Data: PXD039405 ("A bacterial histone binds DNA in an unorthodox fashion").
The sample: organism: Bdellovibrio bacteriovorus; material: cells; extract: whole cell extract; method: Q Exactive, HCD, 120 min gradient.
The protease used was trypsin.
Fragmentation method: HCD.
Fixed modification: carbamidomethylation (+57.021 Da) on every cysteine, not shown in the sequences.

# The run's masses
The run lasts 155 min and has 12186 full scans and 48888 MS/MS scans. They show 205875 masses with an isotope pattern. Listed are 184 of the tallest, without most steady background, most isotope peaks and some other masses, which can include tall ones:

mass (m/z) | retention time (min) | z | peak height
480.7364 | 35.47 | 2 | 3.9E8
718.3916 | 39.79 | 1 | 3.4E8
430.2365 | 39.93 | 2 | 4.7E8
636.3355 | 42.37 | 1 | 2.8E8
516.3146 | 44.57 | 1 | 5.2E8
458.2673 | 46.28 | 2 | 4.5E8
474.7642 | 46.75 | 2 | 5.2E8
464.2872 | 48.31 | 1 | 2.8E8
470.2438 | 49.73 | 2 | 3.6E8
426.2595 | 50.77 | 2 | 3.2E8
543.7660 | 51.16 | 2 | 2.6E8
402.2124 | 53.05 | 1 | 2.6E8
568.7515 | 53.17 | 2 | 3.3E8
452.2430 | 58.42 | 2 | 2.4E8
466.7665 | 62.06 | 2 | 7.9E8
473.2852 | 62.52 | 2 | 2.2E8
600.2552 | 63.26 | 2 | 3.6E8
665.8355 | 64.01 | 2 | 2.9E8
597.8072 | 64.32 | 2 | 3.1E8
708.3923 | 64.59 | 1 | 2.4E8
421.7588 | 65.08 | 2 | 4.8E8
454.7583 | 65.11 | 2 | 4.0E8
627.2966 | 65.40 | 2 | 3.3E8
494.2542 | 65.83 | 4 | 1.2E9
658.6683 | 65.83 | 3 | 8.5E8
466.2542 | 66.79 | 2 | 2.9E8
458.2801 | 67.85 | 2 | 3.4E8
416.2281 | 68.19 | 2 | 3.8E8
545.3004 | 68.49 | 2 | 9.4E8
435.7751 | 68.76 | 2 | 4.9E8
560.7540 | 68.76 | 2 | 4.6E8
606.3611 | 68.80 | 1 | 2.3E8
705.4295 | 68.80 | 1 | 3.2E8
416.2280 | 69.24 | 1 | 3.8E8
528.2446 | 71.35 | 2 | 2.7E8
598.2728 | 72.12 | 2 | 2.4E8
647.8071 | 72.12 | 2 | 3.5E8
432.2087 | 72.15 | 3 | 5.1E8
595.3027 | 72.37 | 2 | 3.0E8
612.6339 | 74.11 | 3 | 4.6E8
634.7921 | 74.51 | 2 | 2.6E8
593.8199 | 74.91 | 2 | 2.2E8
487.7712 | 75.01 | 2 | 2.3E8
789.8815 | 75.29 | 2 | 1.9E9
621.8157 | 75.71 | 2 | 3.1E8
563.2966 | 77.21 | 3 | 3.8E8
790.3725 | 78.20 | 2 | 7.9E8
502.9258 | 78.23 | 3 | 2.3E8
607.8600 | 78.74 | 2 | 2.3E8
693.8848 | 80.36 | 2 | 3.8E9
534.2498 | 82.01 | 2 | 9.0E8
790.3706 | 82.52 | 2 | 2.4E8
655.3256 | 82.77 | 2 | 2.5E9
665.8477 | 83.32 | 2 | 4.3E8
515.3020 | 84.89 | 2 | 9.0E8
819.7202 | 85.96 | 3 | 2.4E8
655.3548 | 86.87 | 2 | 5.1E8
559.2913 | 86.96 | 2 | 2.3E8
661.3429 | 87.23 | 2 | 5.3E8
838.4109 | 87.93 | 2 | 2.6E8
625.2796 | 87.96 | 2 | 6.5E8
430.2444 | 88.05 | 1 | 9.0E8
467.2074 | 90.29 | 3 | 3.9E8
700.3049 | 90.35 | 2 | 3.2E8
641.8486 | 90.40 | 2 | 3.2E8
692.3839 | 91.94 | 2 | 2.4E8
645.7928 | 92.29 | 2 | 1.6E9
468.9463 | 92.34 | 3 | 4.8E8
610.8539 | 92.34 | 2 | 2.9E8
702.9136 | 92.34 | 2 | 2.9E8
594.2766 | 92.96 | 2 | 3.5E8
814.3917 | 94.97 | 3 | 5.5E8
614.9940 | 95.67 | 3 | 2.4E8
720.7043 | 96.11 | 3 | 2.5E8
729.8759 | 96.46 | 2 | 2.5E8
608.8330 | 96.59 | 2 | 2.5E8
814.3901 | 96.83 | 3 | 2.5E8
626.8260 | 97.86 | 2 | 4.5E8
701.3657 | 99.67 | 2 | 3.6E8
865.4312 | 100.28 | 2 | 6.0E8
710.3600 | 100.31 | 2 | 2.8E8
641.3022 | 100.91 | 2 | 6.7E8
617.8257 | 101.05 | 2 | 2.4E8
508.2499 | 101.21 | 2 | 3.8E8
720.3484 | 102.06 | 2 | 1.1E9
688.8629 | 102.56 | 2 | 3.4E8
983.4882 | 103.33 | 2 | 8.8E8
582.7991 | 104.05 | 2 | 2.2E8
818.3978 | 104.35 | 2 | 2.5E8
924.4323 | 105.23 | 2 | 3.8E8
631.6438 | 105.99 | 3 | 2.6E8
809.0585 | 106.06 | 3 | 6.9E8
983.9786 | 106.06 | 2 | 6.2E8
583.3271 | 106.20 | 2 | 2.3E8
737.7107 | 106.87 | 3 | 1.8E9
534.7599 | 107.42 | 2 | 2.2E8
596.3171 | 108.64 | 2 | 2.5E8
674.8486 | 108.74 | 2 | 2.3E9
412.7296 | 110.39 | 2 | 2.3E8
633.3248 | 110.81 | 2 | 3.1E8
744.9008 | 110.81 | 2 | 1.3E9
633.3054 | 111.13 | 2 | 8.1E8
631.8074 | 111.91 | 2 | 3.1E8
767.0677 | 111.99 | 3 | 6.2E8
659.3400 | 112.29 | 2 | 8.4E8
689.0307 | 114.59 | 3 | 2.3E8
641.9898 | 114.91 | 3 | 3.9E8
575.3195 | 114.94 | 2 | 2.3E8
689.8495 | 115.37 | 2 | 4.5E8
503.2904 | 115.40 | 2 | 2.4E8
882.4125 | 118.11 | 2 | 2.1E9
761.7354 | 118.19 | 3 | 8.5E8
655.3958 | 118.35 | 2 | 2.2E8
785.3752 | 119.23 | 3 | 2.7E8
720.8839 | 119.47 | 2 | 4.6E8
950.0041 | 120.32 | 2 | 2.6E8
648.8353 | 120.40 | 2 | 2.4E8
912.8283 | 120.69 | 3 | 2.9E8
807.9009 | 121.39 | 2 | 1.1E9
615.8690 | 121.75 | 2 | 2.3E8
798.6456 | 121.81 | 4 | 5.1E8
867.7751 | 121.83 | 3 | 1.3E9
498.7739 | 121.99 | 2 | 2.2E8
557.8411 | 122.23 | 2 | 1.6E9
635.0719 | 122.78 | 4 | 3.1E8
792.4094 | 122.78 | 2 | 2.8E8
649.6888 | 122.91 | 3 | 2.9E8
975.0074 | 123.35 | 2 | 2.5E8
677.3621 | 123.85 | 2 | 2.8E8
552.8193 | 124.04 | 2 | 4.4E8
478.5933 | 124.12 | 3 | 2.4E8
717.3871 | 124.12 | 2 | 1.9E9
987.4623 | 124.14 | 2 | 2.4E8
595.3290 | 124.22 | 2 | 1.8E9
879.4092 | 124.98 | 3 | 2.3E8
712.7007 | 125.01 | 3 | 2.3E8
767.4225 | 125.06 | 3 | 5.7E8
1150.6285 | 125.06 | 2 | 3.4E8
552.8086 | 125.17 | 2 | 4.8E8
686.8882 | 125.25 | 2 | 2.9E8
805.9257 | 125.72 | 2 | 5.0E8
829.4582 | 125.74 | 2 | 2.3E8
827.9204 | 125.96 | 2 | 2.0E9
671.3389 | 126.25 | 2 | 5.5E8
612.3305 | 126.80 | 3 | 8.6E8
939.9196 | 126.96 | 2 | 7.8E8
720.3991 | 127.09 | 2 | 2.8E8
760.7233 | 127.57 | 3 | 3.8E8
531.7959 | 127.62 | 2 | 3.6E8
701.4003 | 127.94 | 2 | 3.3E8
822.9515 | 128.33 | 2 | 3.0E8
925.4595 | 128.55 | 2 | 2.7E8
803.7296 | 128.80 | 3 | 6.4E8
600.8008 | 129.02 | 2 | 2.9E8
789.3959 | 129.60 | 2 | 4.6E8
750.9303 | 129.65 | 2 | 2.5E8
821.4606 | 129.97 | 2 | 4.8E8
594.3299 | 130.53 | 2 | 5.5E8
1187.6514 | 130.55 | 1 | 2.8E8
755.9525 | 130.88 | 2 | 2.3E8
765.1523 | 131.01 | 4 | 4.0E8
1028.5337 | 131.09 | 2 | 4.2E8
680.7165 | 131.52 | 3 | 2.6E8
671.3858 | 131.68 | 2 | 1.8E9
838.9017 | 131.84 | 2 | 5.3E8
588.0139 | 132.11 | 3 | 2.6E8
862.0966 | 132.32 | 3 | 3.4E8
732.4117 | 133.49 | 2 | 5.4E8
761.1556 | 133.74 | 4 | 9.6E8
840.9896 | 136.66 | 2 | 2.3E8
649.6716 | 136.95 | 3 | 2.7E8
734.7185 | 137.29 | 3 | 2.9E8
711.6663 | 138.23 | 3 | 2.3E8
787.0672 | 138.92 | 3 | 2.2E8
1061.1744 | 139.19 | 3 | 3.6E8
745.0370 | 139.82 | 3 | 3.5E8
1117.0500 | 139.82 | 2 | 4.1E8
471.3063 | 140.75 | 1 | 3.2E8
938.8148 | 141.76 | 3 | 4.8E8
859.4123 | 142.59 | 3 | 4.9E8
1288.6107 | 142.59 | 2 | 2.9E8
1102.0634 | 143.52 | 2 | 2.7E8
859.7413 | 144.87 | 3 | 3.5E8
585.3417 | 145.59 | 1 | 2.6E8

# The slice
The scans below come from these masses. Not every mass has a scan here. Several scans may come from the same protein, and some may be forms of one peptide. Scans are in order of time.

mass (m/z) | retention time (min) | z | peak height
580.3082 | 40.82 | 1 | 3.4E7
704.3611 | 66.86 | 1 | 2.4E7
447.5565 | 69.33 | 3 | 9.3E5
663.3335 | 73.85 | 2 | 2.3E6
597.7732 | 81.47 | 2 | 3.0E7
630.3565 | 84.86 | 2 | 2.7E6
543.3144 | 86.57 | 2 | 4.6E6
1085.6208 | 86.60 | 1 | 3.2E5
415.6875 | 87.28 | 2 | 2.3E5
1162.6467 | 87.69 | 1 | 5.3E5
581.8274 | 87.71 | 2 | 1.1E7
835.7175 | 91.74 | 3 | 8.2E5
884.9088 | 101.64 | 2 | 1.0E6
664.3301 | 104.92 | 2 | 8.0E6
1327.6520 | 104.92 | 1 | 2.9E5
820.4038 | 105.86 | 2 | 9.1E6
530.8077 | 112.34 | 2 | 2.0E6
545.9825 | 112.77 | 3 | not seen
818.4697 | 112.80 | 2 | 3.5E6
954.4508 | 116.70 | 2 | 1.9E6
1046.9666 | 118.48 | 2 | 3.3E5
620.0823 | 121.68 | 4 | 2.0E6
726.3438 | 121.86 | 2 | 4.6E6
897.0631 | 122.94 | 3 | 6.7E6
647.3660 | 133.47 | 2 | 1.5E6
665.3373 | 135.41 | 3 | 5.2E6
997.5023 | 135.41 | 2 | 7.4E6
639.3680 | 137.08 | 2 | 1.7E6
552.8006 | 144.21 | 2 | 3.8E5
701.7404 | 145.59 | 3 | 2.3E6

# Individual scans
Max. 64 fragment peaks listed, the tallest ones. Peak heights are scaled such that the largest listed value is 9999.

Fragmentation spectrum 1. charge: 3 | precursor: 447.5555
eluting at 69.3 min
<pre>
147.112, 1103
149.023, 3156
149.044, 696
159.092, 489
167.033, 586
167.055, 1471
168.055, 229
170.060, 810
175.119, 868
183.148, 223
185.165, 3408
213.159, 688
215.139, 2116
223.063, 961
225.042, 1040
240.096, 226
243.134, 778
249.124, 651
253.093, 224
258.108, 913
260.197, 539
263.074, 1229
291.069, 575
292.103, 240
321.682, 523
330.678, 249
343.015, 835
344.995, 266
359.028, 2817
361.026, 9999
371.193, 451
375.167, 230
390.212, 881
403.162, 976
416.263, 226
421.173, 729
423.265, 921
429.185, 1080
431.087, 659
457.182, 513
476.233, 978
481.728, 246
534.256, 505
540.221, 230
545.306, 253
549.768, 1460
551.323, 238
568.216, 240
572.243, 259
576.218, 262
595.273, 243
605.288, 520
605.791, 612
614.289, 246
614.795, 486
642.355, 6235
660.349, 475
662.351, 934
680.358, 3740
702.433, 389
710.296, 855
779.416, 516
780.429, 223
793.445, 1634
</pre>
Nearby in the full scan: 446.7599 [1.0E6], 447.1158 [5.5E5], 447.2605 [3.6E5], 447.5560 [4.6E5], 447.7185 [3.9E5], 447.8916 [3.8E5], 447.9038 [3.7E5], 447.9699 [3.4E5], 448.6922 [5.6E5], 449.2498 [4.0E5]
Peptide candidates:
- LEFGDHPEIQR	very likely
Assigned peaks: 175.119: y1; 215.139: a2; 243.134: b2; 321.682: y5^2; 371.193: int(EIQ); 390.212: y6^2; 416.263: y3; 457.182: int(FGDH); 476.233: y8^2; 545.306: y4; 549.768: y9^2; 605.288: y10-18^2; 605.791: y10-18^2 iso1; 614.289: y10^2; 642.355: y5; 779.416: y6

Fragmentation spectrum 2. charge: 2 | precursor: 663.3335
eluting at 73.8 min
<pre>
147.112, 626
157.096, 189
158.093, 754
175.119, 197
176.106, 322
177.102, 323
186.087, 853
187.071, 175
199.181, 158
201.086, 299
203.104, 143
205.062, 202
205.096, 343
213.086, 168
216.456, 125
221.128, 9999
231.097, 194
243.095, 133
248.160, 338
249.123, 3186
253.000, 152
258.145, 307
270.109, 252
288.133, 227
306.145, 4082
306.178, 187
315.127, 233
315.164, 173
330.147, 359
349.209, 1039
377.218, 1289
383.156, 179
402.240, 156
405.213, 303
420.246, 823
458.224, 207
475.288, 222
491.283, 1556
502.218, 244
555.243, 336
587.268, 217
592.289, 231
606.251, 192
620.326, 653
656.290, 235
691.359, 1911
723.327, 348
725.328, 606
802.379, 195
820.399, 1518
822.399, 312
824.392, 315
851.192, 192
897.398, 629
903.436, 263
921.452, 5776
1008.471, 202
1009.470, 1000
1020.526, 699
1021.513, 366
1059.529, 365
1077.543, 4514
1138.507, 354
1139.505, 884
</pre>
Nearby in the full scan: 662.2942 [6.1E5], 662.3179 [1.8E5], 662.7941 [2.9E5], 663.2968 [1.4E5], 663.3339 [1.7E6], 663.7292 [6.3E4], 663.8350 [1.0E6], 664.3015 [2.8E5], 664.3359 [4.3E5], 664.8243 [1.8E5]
Peptide candidates:
- TFGVTEAEAATTK	near certain
Assigned peaks: 147.112: y1; 157.096: int(GV); 177.102: int(FG-28); 201.086: int(EA); 203.104: int(TT); 205.096: int(FG); 213.086: int(TE-18); 221.128: a2; 231.097: int(TE); 248.160: y2; 249.123: b2; 258.145: int(GVT); 288.133: b3-18; 306.145: b3; 349.209: y3; 377.218: a4; 405.213: b4; 420.246: y4; 491.283: y5; 620.326: y6; 691.359: y7; 820.399: y8; 903.436: y9-18; 921.452: y9; 1020.526: y10; 1059.529: y11-18; 1077.543: y11
Looks chimeric with: NAEGEVMCIGSR/2 at m/z 661.79, with 175.119: y1; 186.087: b2; 315.127: b3; 592.289: y5; 723.327: y6; 822.399: y7

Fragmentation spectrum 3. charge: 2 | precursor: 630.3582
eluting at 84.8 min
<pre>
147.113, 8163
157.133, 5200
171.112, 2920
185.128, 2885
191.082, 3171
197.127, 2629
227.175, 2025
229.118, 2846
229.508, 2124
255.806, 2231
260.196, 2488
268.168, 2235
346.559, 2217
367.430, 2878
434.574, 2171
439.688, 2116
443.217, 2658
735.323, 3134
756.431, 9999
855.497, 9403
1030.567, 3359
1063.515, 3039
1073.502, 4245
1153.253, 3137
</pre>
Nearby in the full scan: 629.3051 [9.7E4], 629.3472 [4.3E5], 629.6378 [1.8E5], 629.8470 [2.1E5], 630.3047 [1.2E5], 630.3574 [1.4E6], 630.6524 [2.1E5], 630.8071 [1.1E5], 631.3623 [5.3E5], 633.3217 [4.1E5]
Peptide candidates: unknown

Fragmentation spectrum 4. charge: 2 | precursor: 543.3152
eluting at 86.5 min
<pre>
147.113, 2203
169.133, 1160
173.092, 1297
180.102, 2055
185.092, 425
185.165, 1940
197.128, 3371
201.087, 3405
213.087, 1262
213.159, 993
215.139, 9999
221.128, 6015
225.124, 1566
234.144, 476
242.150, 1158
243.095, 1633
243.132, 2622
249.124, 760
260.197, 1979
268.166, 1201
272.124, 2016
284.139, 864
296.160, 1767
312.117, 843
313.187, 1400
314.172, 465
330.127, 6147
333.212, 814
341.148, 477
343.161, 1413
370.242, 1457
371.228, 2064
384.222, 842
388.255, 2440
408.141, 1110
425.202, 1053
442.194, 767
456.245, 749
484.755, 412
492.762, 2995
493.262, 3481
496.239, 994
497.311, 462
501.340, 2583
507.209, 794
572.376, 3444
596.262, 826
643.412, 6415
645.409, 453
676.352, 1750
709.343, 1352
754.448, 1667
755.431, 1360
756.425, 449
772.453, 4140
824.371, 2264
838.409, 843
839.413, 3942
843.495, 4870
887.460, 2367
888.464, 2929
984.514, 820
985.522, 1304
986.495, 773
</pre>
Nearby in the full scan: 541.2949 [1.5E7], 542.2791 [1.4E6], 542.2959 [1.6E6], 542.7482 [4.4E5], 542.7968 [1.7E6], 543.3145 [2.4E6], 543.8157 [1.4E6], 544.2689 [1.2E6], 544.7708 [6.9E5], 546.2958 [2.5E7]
Peptide candidates:
- ELAEAAIQLK	near certain
Assigned peaks: 147.113: y1; 173.092: int(AE-28); 201.087: int(AE); 215.139: a2; 225.124: b2-18; 242.150: int(IQ); 243.132: b2; 260.197: y2; 272.124: int(AEA); 296.160: b3-18; 313.187: int(AIQ); 314.172: b3; 343.161: int(AEAA); 370.242: y3-18; 371.228: y3-17; 384.222: int(AAIQ); 388.255: y3; 425.202: b4-18; 496.239: b5-18; 501.340: y4; 572.376: y5; 643.412: y6; 754.448: y7-18; 755.431: y7-17; 772.453: y7; 843.495: y8

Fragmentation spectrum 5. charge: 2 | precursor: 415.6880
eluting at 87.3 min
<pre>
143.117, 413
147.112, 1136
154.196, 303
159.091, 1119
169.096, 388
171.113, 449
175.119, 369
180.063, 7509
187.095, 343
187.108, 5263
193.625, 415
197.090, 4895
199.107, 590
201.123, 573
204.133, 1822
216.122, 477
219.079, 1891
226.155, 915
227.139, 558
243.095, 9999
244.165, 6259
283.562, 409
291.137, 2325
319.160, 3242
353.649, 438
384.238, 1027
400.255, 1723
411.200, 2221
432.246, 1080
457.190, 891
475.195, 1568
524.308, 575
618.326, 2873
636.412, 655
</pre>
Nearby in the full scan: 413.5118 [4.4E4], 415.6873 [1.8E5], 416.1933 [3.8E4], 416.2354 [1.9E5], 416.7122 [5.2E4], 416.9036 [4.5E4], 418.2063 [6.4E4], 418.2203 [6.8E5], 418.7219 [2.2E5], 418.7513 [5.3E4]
Peptide candidates: unidentified

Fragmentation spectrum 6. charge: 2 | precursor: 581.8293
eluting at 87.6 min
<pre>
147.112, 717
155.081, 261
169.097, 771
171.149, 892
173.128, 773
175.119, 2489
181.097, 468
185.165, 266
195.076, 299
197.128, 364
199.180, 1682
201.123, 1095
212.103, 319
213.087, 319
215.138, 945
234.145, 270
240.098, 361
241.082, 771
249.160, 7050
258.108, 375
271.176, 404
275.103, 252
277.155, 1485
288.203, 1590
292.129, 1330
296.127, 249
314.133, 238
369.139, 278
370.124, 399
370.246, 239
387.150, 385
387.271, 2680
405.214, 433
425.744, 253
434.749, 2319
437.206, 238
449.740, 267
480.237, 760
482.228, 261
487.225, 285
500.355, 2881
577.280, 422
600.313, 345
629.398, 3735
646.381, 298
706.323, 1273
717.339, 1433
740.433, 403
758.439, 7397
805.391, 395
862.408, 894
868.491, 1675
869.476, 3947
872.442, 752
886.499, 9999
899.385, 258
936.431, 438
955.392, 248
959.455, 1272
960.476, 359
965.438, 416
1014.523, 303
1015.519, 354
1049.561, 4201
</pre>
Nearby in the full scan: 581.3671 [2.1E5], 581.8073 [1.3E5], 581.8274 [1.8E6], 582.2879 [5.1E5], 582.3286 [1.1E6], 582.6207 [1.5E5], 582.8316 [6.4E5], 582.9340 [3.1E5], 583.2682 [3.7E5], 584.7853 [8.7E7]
Peptide candidates:
- IYQEEIVLR	near certain
Assigned peaks: 175.119: y1; 240.098: int(QE-18); 249.160: a2; 258.108: int(QE); 271.176: y2-17; 277.155: b2; 288.203: y2; 292.129: int(YQ); 369.139: int(QEE-18); 370.246: y3-17; 387.150: int(QEE); 387.271: y3; 405.214: b3; 434.749: y7-18^2; 500.355: y4; 629.398: y5; 740.433: y6-18; 758.439: y6; 868.491: y7-18; 869.476: y7-17; 886.499: y7; 1049.561: y8
Looks chimeric with: VVDSTLGNPGVEECIR/3 at m/z 582.29, with 577.280: y4; 706.323: y5; 805.391: y6; 862.408: y7; 959.455: y8

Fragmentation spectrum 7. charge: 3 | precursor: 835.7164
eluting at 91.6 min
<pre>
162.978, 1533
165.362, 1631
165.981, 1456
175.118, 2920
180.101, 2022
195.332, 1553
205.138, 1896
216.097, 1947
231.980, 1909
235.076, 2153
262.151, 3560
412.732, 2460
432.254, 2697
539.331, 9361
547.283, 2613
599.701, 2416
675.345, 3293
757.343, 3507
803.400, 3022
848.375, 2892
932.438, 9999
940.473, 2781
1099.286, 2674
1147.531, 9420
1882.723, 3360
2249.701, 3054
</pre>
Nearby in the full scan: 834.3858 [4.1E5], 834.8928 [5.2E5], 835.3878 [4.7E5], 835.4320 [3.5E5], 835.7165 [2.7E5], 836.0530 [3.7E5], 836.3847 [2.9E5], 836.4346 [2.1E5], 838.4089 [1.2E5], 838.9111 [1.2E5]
Peptide candidates:
- LAQANFEVSM[+15.9949]SYSQEQQDAVSR via the M+1 peak	very likely
Assigned peaks: 175.118: y1; 216.097: int(SQ); 235.076: int(SM[+15.9949]); 262.151: y2; 432.254: y4; 547.283: y5; 675.345: y6; 757.343: b7-17; 803.400: y7; 932.438: y8; 1147.531: y10

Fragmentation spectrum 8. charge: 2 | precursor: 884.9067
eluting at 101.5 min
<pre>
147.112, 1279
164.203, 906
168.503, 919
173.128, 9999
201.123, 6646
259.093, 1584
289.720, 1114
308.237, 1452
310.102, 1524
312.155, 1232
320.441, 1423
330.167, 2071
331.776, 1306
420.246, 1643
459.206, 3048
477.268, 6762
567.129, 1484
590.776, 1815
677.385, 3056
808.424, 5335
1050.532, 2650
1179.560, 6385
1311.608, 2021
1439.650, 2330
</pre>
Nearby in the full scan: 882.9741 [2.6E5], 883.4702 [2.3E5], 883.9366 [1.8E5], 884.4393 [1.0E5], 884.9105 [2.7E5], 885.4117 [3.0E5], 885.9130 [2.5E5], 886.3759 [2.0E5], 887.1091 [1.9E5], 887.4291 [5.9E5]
Peptide candidates:
- SIEEMENQMSLGSSVK	near certain
Assigned peaks: 147.112: y1; 173.128: a2; 201.123: b2; 259.093: int(EE); 312.155: b3-18; 330.167: b3; 420.246: y4; 459.206: b4; 477.268: y5; 677.385: y7; 808.424: y8; 1050.532: y10; 1179.560: y11; 1439.650: y13

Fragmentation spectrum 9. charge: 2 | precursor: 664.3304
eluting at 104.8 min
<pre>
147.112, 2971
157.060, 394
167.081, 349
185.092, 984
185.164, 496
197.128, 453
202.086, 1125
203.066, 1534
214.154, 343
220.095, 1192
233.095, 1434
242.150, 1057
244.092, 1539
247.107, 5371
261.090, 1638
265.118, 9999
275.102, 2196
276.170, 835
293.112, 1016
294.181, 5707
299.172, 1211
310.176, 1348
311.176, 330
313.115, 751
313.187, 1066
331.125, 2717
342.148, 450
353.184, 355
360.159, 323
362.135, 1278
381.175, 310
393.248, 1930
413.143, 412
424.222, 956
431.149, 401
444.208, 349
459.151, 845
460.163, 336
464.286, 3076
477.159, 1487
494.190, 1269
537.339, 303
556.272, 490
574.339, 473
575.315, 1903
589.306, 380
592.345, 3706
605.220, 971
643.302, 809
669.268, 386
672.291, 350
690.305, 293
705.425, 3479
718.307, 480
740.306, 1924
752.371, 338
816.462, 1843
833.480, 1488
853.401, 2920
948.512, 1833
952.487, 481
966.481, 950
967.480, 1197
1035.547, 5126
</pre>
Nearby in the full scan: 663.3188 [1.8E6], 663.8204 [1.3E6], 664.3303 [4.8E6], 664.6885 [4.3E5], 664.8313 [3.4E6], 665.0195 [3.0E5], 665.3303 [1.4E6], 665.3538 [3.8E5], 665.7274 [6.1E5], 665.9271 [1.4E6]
Peptide candidates:
- EYSDQIQAVFK	near certain
Assigned peaks: 147.112: y1; 203.066: int(SD); 214.154: int(QI-28); 242.150: int(QI); 244.092: int(DQ); 265.118: a2; 275.102: b2-18; 276.170: y2-18; 293.112: b2; 294.181: y2; 299.172: int(QAV); 313.115: int(SDQ-18); 313.187: int(IQA); 331.125: int(SDQ); 362.135: b3-18; 393.248: y3; 444.208: int(SDQI); 464.286: y4; 477.159: b4-18; 494.190: int(YSDQ); 575.315: y5-17; 592.345: y5; 605.220: b5-18; 705.425: y6; 718.307: b6-18; 816.462: y7-17; 833.480: y7; 948.512: y8; 1035.547: y9

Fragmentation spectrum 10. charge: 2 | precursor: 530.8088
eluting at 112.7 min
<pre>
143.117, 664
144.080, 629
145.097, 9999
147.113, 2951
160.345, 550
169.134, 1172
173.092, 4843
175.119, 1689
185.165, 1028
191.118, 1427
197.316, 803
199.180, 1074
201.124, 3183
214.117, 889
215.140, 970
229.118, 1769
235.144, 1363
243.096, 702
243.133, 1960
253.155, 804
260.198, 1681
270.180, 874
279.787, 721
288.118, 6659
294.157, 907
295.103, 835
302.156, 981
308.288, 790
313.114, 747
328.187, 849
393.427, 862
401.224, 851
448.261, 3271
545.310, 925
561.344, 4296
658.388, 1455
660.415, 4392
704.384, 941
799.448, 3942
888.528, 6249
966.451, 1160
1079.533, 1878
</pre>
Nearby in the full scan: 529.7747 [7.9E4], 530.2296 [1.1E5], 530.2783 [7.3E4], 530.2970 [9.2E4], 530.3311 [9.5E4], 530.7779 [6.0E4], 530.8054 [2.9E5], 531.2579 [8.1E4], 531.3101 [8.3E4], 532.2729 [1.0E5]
Peptide candidates:
- TADIVLGMIK	near certain
Assigned peaks: 145.097: a2; 147.113: y1; 173.092: b2; 201.124: int(DI-28); 229.118: int(DI); 260.198: y2; 270.180: int(VLG); 288.118: b3; 302.156: int(LGM); 328.187: int(DIV); 401.224: int(VLGM); 448.261: y4; 561.344: y5; 660.415: y6; 888.528: y8

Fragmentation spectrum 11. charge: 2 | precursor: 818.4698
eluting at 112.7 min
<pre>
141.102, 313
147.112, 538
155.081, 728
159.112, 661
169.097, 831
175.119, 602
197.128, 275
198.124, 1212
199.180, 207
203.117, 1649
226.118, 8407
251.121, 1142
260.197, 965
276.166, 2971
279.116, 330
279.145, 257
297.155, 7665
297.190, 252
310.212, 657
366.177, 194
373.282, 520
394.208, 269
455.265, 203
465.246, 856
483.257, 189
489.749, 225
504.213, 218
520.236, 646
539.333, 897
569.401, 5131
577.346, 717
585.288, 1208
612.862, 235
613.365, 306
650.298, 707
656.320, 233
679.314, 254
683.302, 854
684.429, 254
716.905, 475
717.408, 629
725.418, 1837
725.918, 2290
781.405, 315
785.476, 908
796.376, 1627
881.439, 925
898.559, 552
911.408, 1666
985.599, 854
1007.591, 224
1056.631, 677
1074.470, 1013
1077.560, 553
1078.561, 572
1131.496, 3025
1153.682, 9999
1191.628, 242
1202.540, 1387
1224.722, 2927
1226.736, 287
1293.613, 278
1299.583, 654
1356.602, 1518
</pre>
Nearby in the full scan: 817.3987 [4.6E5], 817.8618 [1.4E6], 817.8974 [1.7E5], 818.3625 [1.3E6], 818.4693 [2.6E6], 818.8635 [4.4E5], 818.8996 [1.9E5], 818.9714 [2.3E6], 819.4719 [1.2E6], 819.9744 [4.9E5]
Peptide candidates:
- SVPQAPASLTDPVILK	near certain
Assigned peaks: 147.112: y1; 159.112: a2; 169.097: b2-18; 260.197: y2; 297.155: int(PQA); 310.212: int(PVI); 373.282: y3; 394.208: b4-18; 455.265: a5; 465.246: b5-18; 483.257: b5; 569.401: y5; 577.346: y11^2; 585.288: int(PASLTD); 612.862: y12^2; 613.365: y12^2 iso1; 684.429: y6; 716.905: y14-17^2; 717.408: y14-17^2 iso1; 725.418: y14^2; 725.918: y14^2 iso1; 785.476: y7; 898.559: y8; 985.599: y9; 1056.631: y10; 1153.682: y11; 1224.722: y12
Looks chimeric with: FMGPAGYDLYEDTR/2 at m/z 817.87, with 175.119: y1; 276.166: y2; 279.116: b2; 520.236: y4; 683.302: y5; 911.408: y7; 1074.470: y8; 1131.496: y9; 1202.540: y10; 1299.583: y11; 1356.602: y12

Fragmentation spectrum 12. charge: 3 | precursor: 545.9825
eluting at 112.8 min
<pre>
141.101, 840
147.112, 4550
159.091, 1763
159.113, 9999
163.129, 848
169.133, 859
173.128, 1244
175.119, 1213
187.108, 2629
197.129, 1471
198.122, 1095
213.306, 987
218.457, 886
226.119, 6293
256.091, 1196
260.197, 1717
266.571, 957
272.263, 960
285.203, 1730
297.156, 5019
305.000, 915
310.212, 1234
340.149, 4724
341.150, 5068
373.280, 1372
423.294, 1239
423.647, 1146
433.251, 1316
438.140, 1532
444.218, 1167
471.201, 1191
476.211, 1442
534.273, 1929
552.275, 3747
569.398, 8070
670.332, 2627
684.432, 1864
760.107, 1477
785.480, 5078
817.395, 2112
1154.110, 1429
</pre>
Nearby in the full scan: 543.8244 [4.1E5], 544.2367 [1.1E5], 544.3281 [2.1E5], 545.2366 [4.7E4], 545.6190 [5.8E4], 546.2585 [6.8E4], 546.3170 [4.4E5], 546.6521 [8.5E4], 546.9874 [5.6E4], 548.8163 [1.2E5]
Same neutral mass as scan 11, at another charge and at about the same time. The peaks in common include that scan's y1, y2, y3, y5, y6 and y7.
Peptide candidates:
- SVPQAPASLTDPVILK	very likely
Assigned peaks: 147.112: y1; 159.113: a2; 187.108: b2; 260.197: y2; 285.203: y5^2; 297.156: int(PQA); 310.212: int(PVI); 373.280: y3; 423.294: int(PVIL); 552.275: int(PQAPAS); 569.398: y5; 684.432: y6; 785.480: y7

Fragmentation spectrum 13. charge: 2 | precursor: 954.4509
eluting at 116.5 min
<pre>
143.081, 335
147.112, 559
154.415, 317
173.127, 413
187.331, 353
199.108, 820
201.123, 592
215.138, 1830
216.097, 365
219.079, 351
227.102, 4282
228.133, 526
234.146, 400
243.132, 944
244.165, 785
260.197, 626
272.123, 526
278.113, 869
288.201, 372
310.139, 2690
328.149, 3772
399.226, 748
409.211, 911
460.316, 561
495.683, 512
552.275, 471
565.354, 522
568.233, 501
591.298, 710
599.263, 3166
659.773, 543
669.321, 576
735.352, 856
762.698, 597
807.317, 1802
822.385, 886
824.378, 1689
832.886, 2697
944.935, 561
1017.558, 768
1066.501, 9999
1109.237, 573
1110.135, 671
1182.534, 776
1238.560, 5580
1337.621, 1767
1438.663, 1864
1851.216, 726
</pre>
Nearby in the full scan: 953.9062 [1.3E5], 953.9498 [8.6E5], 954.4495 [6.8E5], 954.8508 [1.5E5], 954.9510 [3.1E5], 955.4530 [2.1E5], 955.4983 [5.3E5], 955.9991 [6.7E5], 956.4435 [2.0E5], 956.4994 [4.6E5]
Peptide candidates: unknown

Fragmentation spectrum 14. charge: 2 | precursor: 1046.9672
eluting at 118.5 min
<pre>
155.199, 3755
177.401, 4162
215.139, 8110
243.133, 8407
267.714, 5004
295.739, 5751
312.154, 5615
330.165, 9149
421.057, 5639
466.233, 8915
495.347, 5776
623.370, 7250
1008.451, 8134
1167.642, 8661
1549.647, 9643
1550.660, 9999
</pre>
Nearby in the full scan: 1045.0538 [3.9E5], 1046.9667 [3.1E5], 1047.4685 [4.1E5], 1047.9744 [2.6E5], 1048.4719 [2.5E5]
Peptide candidates:
- LESLTADEYDEDVFAM[+15.9949]TK	toss-up
Assigned peaks: 215.139: a2; 243.133: b2; 312.154: b3-18; 330.165: b3; 466.233: y4; 1549.647: y13; 1550.660: y13 iso1

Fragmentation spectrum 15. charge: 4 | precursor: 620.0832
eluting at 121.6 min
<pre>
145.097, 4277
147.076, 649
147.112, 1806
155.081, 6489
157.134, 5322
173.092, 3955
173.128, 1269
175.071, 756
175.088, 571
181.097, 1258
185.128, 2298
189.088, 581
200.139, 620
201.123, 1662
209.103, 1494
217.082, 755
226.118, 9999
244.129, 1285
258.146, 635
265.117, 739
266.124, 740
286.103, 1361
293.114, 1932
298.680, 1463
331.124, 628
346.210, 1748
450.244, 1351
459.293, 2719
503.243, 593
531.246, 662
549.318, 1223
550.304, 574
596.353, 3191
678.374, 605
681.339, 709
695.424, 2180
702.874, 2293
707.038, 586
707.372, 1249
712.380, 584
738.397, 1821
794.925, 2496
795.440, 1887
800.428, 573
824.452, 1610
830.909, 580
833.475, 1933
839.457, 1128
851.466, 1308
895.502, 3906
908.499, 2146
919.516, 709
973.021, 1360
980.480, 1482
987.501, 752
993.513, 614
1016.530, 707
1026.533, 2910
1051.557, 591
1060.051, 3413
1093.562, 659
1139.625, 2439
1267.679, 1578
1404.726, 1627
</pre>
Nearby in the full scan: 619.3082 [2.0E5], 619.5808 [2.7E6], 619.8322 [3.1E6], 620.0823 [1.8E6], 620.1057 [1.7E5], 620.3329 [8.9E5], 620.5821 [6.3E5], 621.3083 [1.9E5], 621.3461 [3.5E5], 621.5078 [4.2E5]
Peptide candidates:
- ATALSSENILAHQLMAEVHLAQK via the M+2 peak	near certain
Assigned peaks: 145.097: a2; 147.076: int(SS-28); 147.112: y1; 155.081: b2-18; 157.134: int(AL-28); 173.092: b2; 173.128: int(LS-28); 175.071: int(SS); 185.128: int(AL); 189.088: int(SE-28); 201.123: int(LS); 209.103: int(AH); 217.082: int(SE); 226.118: b3-18; 244.129: b3; 258.146: y2-17; 266.124: int(HQ); 298.680: y5^2; 331.124: int(SEN); 346.210: y3; 450.244: int(LAHQ); 459.293: y4; 596.353: y5; 695.424: y6; 702.874: y12^2; 707.038: y19^3; 707.372: y19^3 iso1; 738.397: y13^2; 794.925: y14^2; 824.452: y7; 851.466: y15^2; 895.502: y8; 908.499: y16^2; 973.021: y17^2; 1016.530: y18^2; 1026.533: y9; 1051.557: y19-17^2; 1060.051: y19^2; 1139.625: y10; 1267.679: y11; 1404.726: y12

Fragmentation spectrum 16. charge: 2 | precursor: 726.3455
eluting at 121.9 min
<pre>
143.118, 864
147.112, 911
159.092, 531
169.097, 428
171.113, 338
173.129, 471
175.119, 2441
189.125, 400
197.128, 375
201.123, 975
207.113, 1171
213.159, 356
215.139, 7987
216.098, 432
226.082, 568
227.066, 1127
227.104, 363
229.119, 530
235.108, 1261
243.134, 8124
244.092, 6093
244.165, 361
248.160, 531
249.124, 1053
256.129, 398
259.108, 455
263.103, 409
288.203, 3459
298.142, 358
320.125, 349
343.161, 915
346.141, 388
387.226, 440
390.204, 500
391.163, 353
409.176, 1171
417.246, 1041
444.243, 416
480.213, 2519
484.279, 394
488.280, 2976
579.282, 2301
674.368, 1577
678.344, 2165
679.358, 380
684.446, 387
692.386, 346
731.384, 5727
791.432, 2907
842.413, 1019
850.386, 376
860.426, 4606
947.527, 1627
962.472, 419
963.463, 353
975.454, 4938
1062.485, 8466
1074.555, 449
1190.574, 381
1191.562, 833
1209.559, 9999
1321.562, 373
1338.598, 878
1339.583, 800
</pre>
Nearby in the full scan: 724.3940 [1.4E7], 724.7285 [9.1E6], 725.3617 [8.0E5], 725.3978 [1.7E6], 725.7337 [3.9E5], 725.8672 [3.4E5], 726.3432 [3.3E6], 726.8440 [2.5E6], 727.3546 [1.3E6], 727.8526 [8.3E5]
Peptide candidates:
- LEFSDEGWAEIR	near certain
Assigned peaks: 159.092: immonium W; 175.119: y1; 207.113: int(FS-28); 215.139: a2; 235.108: int(FS); 243.134: b2; 288.203: y2; 390.204: b3; 417.246: y3; 488.280: y4; 674.368: y5; 731.384: y6; 842.413: y7-18; 860.426: y7; 975.454: y8; 1062.485: y9; 1209.559: y10; 1321.562: y11-17; 1338.598: y11

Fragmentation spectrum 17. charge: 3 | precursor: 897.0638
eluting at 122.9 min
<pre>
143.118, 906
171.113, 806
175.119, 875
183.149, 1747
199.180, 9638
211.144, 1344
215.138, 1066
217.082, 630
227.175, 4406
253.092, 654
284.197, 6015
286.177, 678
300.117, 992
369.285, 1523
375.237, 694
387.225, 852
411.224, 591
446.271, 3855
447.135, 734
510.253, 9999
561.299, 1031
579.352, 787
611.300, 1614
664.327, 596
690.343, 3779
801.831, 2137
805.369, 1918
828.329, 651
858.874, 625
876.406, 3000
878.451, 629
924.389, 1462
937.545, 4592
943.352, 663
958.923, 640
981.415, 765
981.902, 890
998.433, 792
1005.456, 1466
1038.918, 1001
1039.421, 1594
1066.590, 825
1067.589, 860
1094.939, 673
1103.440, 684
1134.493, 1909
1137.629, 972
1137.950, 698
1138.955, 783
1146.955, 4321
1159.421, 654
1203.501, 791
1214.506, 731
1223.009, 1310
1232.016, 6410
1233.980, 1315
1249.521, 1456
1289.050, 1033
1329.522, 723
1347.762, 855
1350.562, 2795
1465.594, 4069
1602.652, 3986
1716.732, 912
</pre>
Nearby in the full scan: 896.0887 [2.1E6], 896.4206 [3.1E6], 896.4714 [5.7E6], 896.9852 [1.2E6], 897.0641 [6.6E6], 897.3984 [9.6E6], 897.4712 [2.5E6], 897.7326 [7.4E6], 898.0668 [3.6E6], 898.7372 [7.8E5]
Peptide candidates:
- LLGLSEDDMLHDTDEEADEDALSR	near certain
Assigned peaks: 143.118: int(LG-28); 171.113: int(LG); 175.119: y1; 199.180: a2; 217.082: int(SE); 227.175: b2; 253.092: int(HD); 284.197: b3; 375.237: y3; 446.271: y4; 447.135: int(SEDD); 561.299: y5; 690.343: y6; 801.831: y14^2; 805.369: y7; 876.406: y8; 981.415: y17^2; 1005.456: y9; 1038.918: y18^2; 1039.421: y18^2 iso1; 1094.939: y19-17^2; 1103.440: y19^2; 1134.493: y10; 1137.950: y20-18^2; 1146.955: y20^2; 1203.501: y21^2; 1223.009: y22-18^2; 1232.016: y22^2; 1249.521: y11; 1350.562: y12; 1465.594: y13; 1602.652: y14

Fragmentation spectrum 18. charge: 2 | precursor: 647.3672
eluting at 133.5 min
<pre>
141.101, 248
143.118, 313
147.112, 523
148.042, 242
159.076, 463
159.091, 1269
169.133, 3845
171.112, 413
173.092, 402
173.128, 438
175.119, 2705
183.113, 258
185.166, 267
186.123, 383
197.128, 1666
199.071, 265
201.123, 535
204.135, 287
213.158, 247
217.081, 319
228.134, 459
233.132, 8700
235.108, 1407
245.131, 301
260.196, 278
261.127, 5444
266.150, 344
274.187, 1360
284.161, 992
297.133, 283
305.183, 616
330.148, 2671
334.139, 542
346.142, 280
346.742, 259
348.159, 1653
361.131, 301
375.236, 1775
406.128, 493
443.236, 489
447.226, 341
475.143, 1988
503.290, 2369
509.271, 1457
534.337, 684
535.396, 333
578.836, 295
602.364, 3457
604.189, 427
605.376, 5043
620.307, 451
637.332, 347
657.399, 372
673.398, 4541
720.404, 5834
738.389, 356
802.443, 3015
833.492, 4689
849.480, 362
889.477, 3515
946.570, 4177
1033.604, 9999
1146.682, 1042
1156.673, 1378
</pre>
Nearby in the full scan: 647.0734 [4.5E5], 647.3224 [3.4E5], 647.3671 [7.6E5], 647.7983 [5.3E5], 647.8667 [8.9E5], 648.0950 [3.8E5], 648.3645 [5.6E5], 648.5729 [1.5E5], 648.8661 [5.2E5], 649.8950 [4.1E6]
Peptide candidates:
- M[+15.9949]LSLIDAFIVR	near certain
Assigned peaks: 173.128: int(LS-28); 175.119: y1; 183.113: int(LS-18); 185.166: int(IV-28); 197.128: b2-64; 201.123: int(LS); 213.158: int(IV); 233.132: a2; 261.127: b2; 274.187: y2; 284.161: b3-64; 330.148: b3-18; 334.139: int(DAF); 348.159: b3; 443.236: b4-18; 447.226: int(IDAF); 534.337: y4; 605.376: y5; 720.404: y6; 833.492: y7; 946.570: y8; 1033.604: y9; 1146.682: y10

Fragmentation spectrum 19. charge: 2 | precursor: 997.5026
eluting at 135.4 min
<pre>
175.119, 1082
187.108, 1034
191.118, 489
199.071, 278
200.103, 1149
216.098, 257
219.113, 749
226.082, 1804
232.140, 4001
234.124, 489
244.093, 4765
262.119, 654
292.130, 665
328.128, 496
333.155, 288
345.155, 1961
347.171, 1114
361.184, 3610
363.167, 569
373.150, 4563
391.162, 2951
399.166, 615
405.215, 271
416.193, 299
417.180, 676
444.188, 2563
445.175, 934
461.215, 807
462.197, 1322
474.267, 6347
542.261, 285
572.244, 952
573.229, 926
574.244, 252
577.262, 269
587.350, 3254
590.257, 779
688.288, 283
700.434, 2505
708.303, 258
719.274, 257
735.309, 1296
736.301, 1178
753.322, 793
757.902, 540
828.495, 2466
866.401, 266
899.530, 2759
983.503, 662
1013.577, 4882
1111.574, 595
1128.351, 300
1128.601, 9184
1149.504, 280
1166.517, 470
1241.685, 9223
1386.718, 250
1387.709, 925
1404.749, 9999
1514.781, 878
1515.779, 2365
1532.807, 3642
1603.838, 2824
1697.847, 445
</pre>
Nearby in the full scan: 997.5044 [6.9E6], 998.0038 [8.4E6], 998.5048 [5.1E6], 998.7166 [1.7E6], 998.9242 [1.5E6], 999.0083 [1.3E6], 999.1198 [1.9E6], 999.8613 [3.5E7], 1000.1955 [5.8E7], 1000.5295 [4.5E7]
Peptide candidates:
- ENFAQYLDNAQLIIEGR	near certain
Assigned peaks: 175.119: y1; 191.118: int(FA-28); 200.103: int(AQ); 216.098: a2; 219.113: int(FA); 226.082: b2-18; 232.140: y2; 234.124: int(NF-28); 244.093: b2; 262.119: int(NF); 292.130: int(QY); 333.155: int(NFA); 347.171: int(FAQ); 361.184: y3; 363.167: a3; 373.150: b3-18; 391.162: b3; 405.215: int(QYL); 444.188: b4-18; 445.175: b4-17; 461.215: int(NFAQ); 462.197: b4; 474.267: y4; 572.244: b5-18; 573.229: b5-17; 587.350: y5; 590.257: b5; 700.434: y6; 735.309: b6-18; 736.301: b6-17; 753.322: b6; 757.902: y13-18^2; 828.495: y7; 866.401: b7; 899.530: y8; 1013.577: y9; 1111.574: y10-17; 1128.601: y10; 1166.517: b10; 1241.685: y11; 1404.749: y12; 1515.779: y13-17; 1532.807: y13; 1603.838: y14

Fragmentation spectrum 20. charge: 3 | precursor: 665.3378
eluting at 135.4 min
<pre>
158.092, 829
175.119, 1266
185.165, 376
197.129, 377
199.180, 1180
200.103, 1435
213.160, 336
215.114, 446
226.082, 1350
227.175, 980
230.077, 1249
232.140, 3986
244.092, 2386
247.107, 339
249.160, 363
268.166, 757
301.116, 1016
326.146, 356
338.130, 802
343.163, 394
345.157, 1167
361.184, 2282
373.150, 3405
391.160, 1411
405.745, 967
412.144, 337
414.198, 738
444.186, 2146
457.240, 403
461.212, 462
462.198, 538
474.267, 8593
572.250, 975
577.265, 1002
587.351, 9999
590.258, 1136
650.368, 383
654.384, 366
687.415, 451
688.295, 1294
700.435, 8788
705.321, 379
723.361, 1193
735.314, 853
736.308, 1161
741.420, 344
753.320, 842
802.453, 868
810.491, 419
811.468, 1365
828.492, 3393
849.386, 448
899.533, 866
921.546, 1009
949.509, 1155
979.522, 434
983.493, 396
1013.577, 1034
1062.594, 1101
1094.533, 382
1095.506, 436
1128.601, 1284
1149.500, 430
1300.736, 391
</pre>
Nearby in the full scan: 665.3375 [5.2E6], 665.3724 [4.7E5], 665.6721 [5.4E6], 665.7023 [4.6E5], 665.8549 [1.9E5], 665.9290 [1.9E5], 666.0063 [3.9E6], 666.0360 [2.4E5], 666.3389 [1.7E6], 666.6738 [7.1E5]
The same neutral mass as scan 19, in a different charge state and at about the same time. Shared peaks include scan 19's y3, y4, y5, y6, y7, y8, y9 and y10.
Peptide candidates:
- ENFAQYLDNAQLIIEGR	near certain
Assigned peaks: 158.092: y1-17; 175.119: y1; 199.180: int(LI-28); 200.103: int(AQ); 215.114: y2-17; 226.082: b2-18; 227.175: int(LI); 230.077: int(DN); 232.140: y2; 244.092: b2; 301.116: int(DNA); 343.163: int(LDN); 361.184: y3; 373.150: b3-18; 391.160: b3; 405.745: y7-18^2; 414.198: int(LDNA); 444.186: b4-18; 457.240: y4-17; 461.212: int(NFAQ); 462.198: b4; 474.267: y4; 572.250: b5-18; 587.351: y5; 590.258: b5; 700.435: y6; 735.314: b6-18; 753.320: b6; 811.468: y7-17; 828.492: y7; 899.533: y8; 1013.577: y9; 1128.601: y10

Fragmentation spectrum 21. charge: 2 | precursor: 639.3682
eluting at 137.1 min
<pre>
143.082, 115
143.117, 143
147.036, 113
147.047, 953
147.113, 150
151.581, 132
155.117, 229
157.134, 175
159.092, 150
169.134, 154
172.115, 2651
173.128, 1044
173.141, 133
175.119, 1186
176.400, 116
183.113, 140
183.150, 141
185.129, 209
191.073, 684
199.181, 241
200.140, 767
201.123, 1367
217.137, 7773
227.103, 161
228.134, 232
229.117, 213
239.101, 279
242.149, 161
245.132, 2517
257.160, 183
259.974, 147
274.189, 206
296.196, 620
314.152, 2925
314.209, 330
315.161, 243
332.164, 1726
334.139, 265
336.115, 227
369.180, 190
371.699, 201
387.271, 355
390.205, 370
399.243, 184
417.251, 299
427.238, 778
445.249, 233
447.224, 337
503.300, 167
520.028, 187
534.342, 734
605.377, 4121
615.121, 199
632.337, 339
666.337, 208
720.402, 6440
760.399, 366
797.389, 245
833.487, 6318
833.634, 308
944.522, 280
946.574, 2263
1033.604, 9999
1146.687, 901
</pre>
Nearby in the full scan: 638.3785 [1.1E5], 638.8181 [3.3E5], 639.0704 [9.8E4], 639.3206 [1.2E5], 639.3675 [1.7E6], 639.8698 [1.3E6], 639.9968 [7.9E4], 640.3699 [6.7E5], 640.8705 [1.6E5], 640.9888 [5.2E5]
Compared with scan 18, the neutral mass is about 16.00 Da lighter. Shared peaks include scan 18's y2, y4, y5, y6, y7, y8, y9 and y10. Moved by the same mass: scan 18's b2 to 245.132, b3 to 332.164.
Peptide candidates:
- MLSLIDAFIVR	near certain
Assigned peaks: 173.128: int(LS-28); 175.119: y1; 183.113: int(LS-18); 201.123: int(LS); 217.137: a2; 229.117: int(ID); 245.132: b2; 257.160: y2-17; 274.189: y2; 296.196: int(LSL-18); 314.152: b3-18; 314.209: int(LSL); 332.164: b3; 334.139: int(DAF); 387.271: y3; 417.251: y7^2; 427.238: b4-18; 445.249: b4; 447.224: int(IDAF); 534.342: y4; 605.377: y5; 720.402: y6; 833.487: y7; 946.574: y8; 1033.604: y9; 1146.687: y10

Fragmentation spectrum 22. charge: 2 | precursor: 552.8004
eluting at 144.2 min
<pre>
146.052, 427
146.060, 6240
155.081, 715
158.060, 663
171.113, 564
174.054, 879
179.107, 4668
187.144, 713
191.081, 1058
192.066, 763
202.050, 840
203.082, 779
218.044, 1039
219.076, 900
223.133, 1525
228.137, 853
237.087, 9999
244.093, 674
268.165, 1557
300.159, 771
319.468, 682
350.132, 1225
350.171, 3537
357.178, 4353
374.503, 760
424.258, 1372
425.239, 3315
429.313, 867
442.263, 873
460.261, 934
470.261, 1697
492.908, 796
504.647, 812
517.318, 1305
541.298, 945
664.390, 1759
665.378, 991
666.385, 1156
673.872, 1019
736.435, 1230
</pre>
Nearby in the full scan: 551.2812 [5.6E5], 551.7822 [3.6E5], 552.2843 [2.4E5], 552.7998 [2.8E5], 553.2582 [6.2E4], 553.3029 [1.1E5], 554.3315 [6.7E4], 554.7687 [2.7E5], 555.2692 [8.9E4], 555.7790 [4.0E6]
Peptide candidates: not identified

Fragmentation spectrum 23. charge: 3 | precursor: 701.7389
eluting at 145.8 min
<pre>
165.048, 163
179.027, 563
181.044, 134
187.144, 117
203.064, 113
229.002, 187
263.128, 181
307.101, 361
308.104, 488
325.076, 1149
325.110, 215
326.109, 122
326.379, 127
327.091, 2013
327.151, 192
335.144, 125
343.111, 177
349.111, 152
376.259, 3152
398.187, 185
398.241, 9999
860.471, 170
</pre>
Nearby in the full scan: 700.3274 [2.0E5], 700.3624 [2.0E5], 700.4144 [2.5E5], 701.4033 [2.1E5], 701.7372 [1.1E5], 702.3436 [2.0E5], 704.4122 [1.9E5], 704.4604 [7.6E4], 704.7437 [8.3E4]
Peptide candidates: unassigned

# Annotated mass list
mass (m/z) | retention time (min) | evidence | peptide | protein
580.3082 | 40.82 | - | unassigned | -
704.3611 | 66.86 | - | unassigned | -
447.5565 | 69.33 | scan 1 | LEFGDHPEIQR | Uncharacterized protein (Q6MKB5)
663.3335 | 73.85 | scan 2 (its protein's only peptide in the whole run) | TFGVTEAEAATTK | Transmembrane protein (Q6MK99) (rests on one peptide)
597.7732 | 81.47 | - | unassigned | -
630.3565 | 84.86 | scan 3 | unassigned | -
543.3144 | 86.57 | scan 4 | ELAEAAIQLK | Na/Pi-cotransporter family protein (Q6ML05)
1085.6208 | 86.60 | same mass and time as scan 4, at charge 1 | ELAEAAIQLK | Na/Pi-cotransporter family protein (Q6ML05)
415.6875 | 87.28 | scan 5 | unassigned | -
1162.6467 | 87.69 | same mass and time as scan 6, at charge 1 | IYQEEIVLR | Uncharacterized protein (Q6MLC5)
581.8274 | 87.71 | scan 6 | IYQEEIVLR | Uncharacterized protein (Q6MLC5)
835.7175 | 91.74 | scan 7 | LAQANFEVSM[+15.9949]SYSQEQQDAVSR via the M+1 peak | Uncharacterized protein (Q6MLC5)
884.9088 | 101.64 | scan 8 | SIEEMENQMSLGSSVK | Uncharacterized protein (Q6MR27)
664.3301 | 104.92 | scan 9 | EYSDQIQAVFK | Uncharacterized protein (Q6MLC5)
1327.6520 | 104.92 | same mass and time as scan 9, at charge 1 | EYSDQIQAVFK | Uncharacterized protein (Q6MLC5)
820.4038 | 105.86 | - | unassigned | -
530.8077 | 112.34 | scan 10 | TADIVLGMIK | Na/Pi-cotransporter family protein (Q6ML05)
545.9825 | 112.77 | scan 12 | SVPQAPASLTDPVILK | Uncharacterized protein (Q6MR27)
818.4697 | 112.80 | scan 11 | SVPQAPASLTDPVILK | Uncharacterized protein (Q6MR27)
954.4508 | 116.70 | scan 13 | unassigned | -
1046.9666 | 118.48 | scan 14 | LESLTADEYDEDVFAM[+15.9949]TK (uncertain) | Uncharacterized protein (Q6MKB5), if the peptide is right
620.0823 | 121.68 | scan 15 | ATALSSENILAHQLMAEVHLAQK via the M+2 peak | Uncharacterized protein (Q6MKB5)
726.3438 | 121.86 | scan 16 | LEFSDEGWAEIR | Na/Pi-cotransporter family protein (Q6ML05)
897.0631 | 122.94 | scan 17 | LLGLSEDDMLHDTDEEADEDALSR | Uncharacterized protein (Q6MLC5)
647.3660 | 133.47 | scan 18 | M[+15.9949]LSLIDAFIVR | Uncharacterized protein (Q6MKB5)
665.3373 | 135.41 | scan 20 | ENFAQYLDNAQLIIEGR | Uncharacterized protein (Q6MLC5)
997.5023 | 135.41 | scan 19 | ENFAQYLDNAQLIIEGR | Uncharacterized protein (Q6MLC5)
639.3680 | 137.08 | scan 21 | MLSLIDAFIVR | Uncharacterized protein (Q6MKB5)
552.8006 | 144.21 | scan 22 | unassigned | -
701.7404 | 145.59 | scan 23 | unassigned | -

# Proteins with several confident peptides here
- Scans 1, 15, 18 and 21: 3 peptides of Uncharacterized protein (Bd2490, Q6MKB5). These scans cover residues 82-104, 190-200 and 215-225 of its 275 residues. Scan 14 may belong here too.
- Scans 4, 10 and 16: 3 peptides of Na/Pi-cotransporter family protein (Bd2221, Q6ML05). These scans cover residues 345-354, 437-448 and 469-478 of its 535 residues.
- Scans 6, 7, 9, 17, 19 and 20: 5 peptides of Uncharacterized protein (Bd2087, Q6MLC5). These scans cover residues 17-53, 62-83 and 139-162 of its 208 residues.
- Scans 8, 11 and 12: 2 peptides of Uncharacterized protein (Bd0274, Q6MR27). These scans cover residues 137-152 and 183-198 of its 199 residues.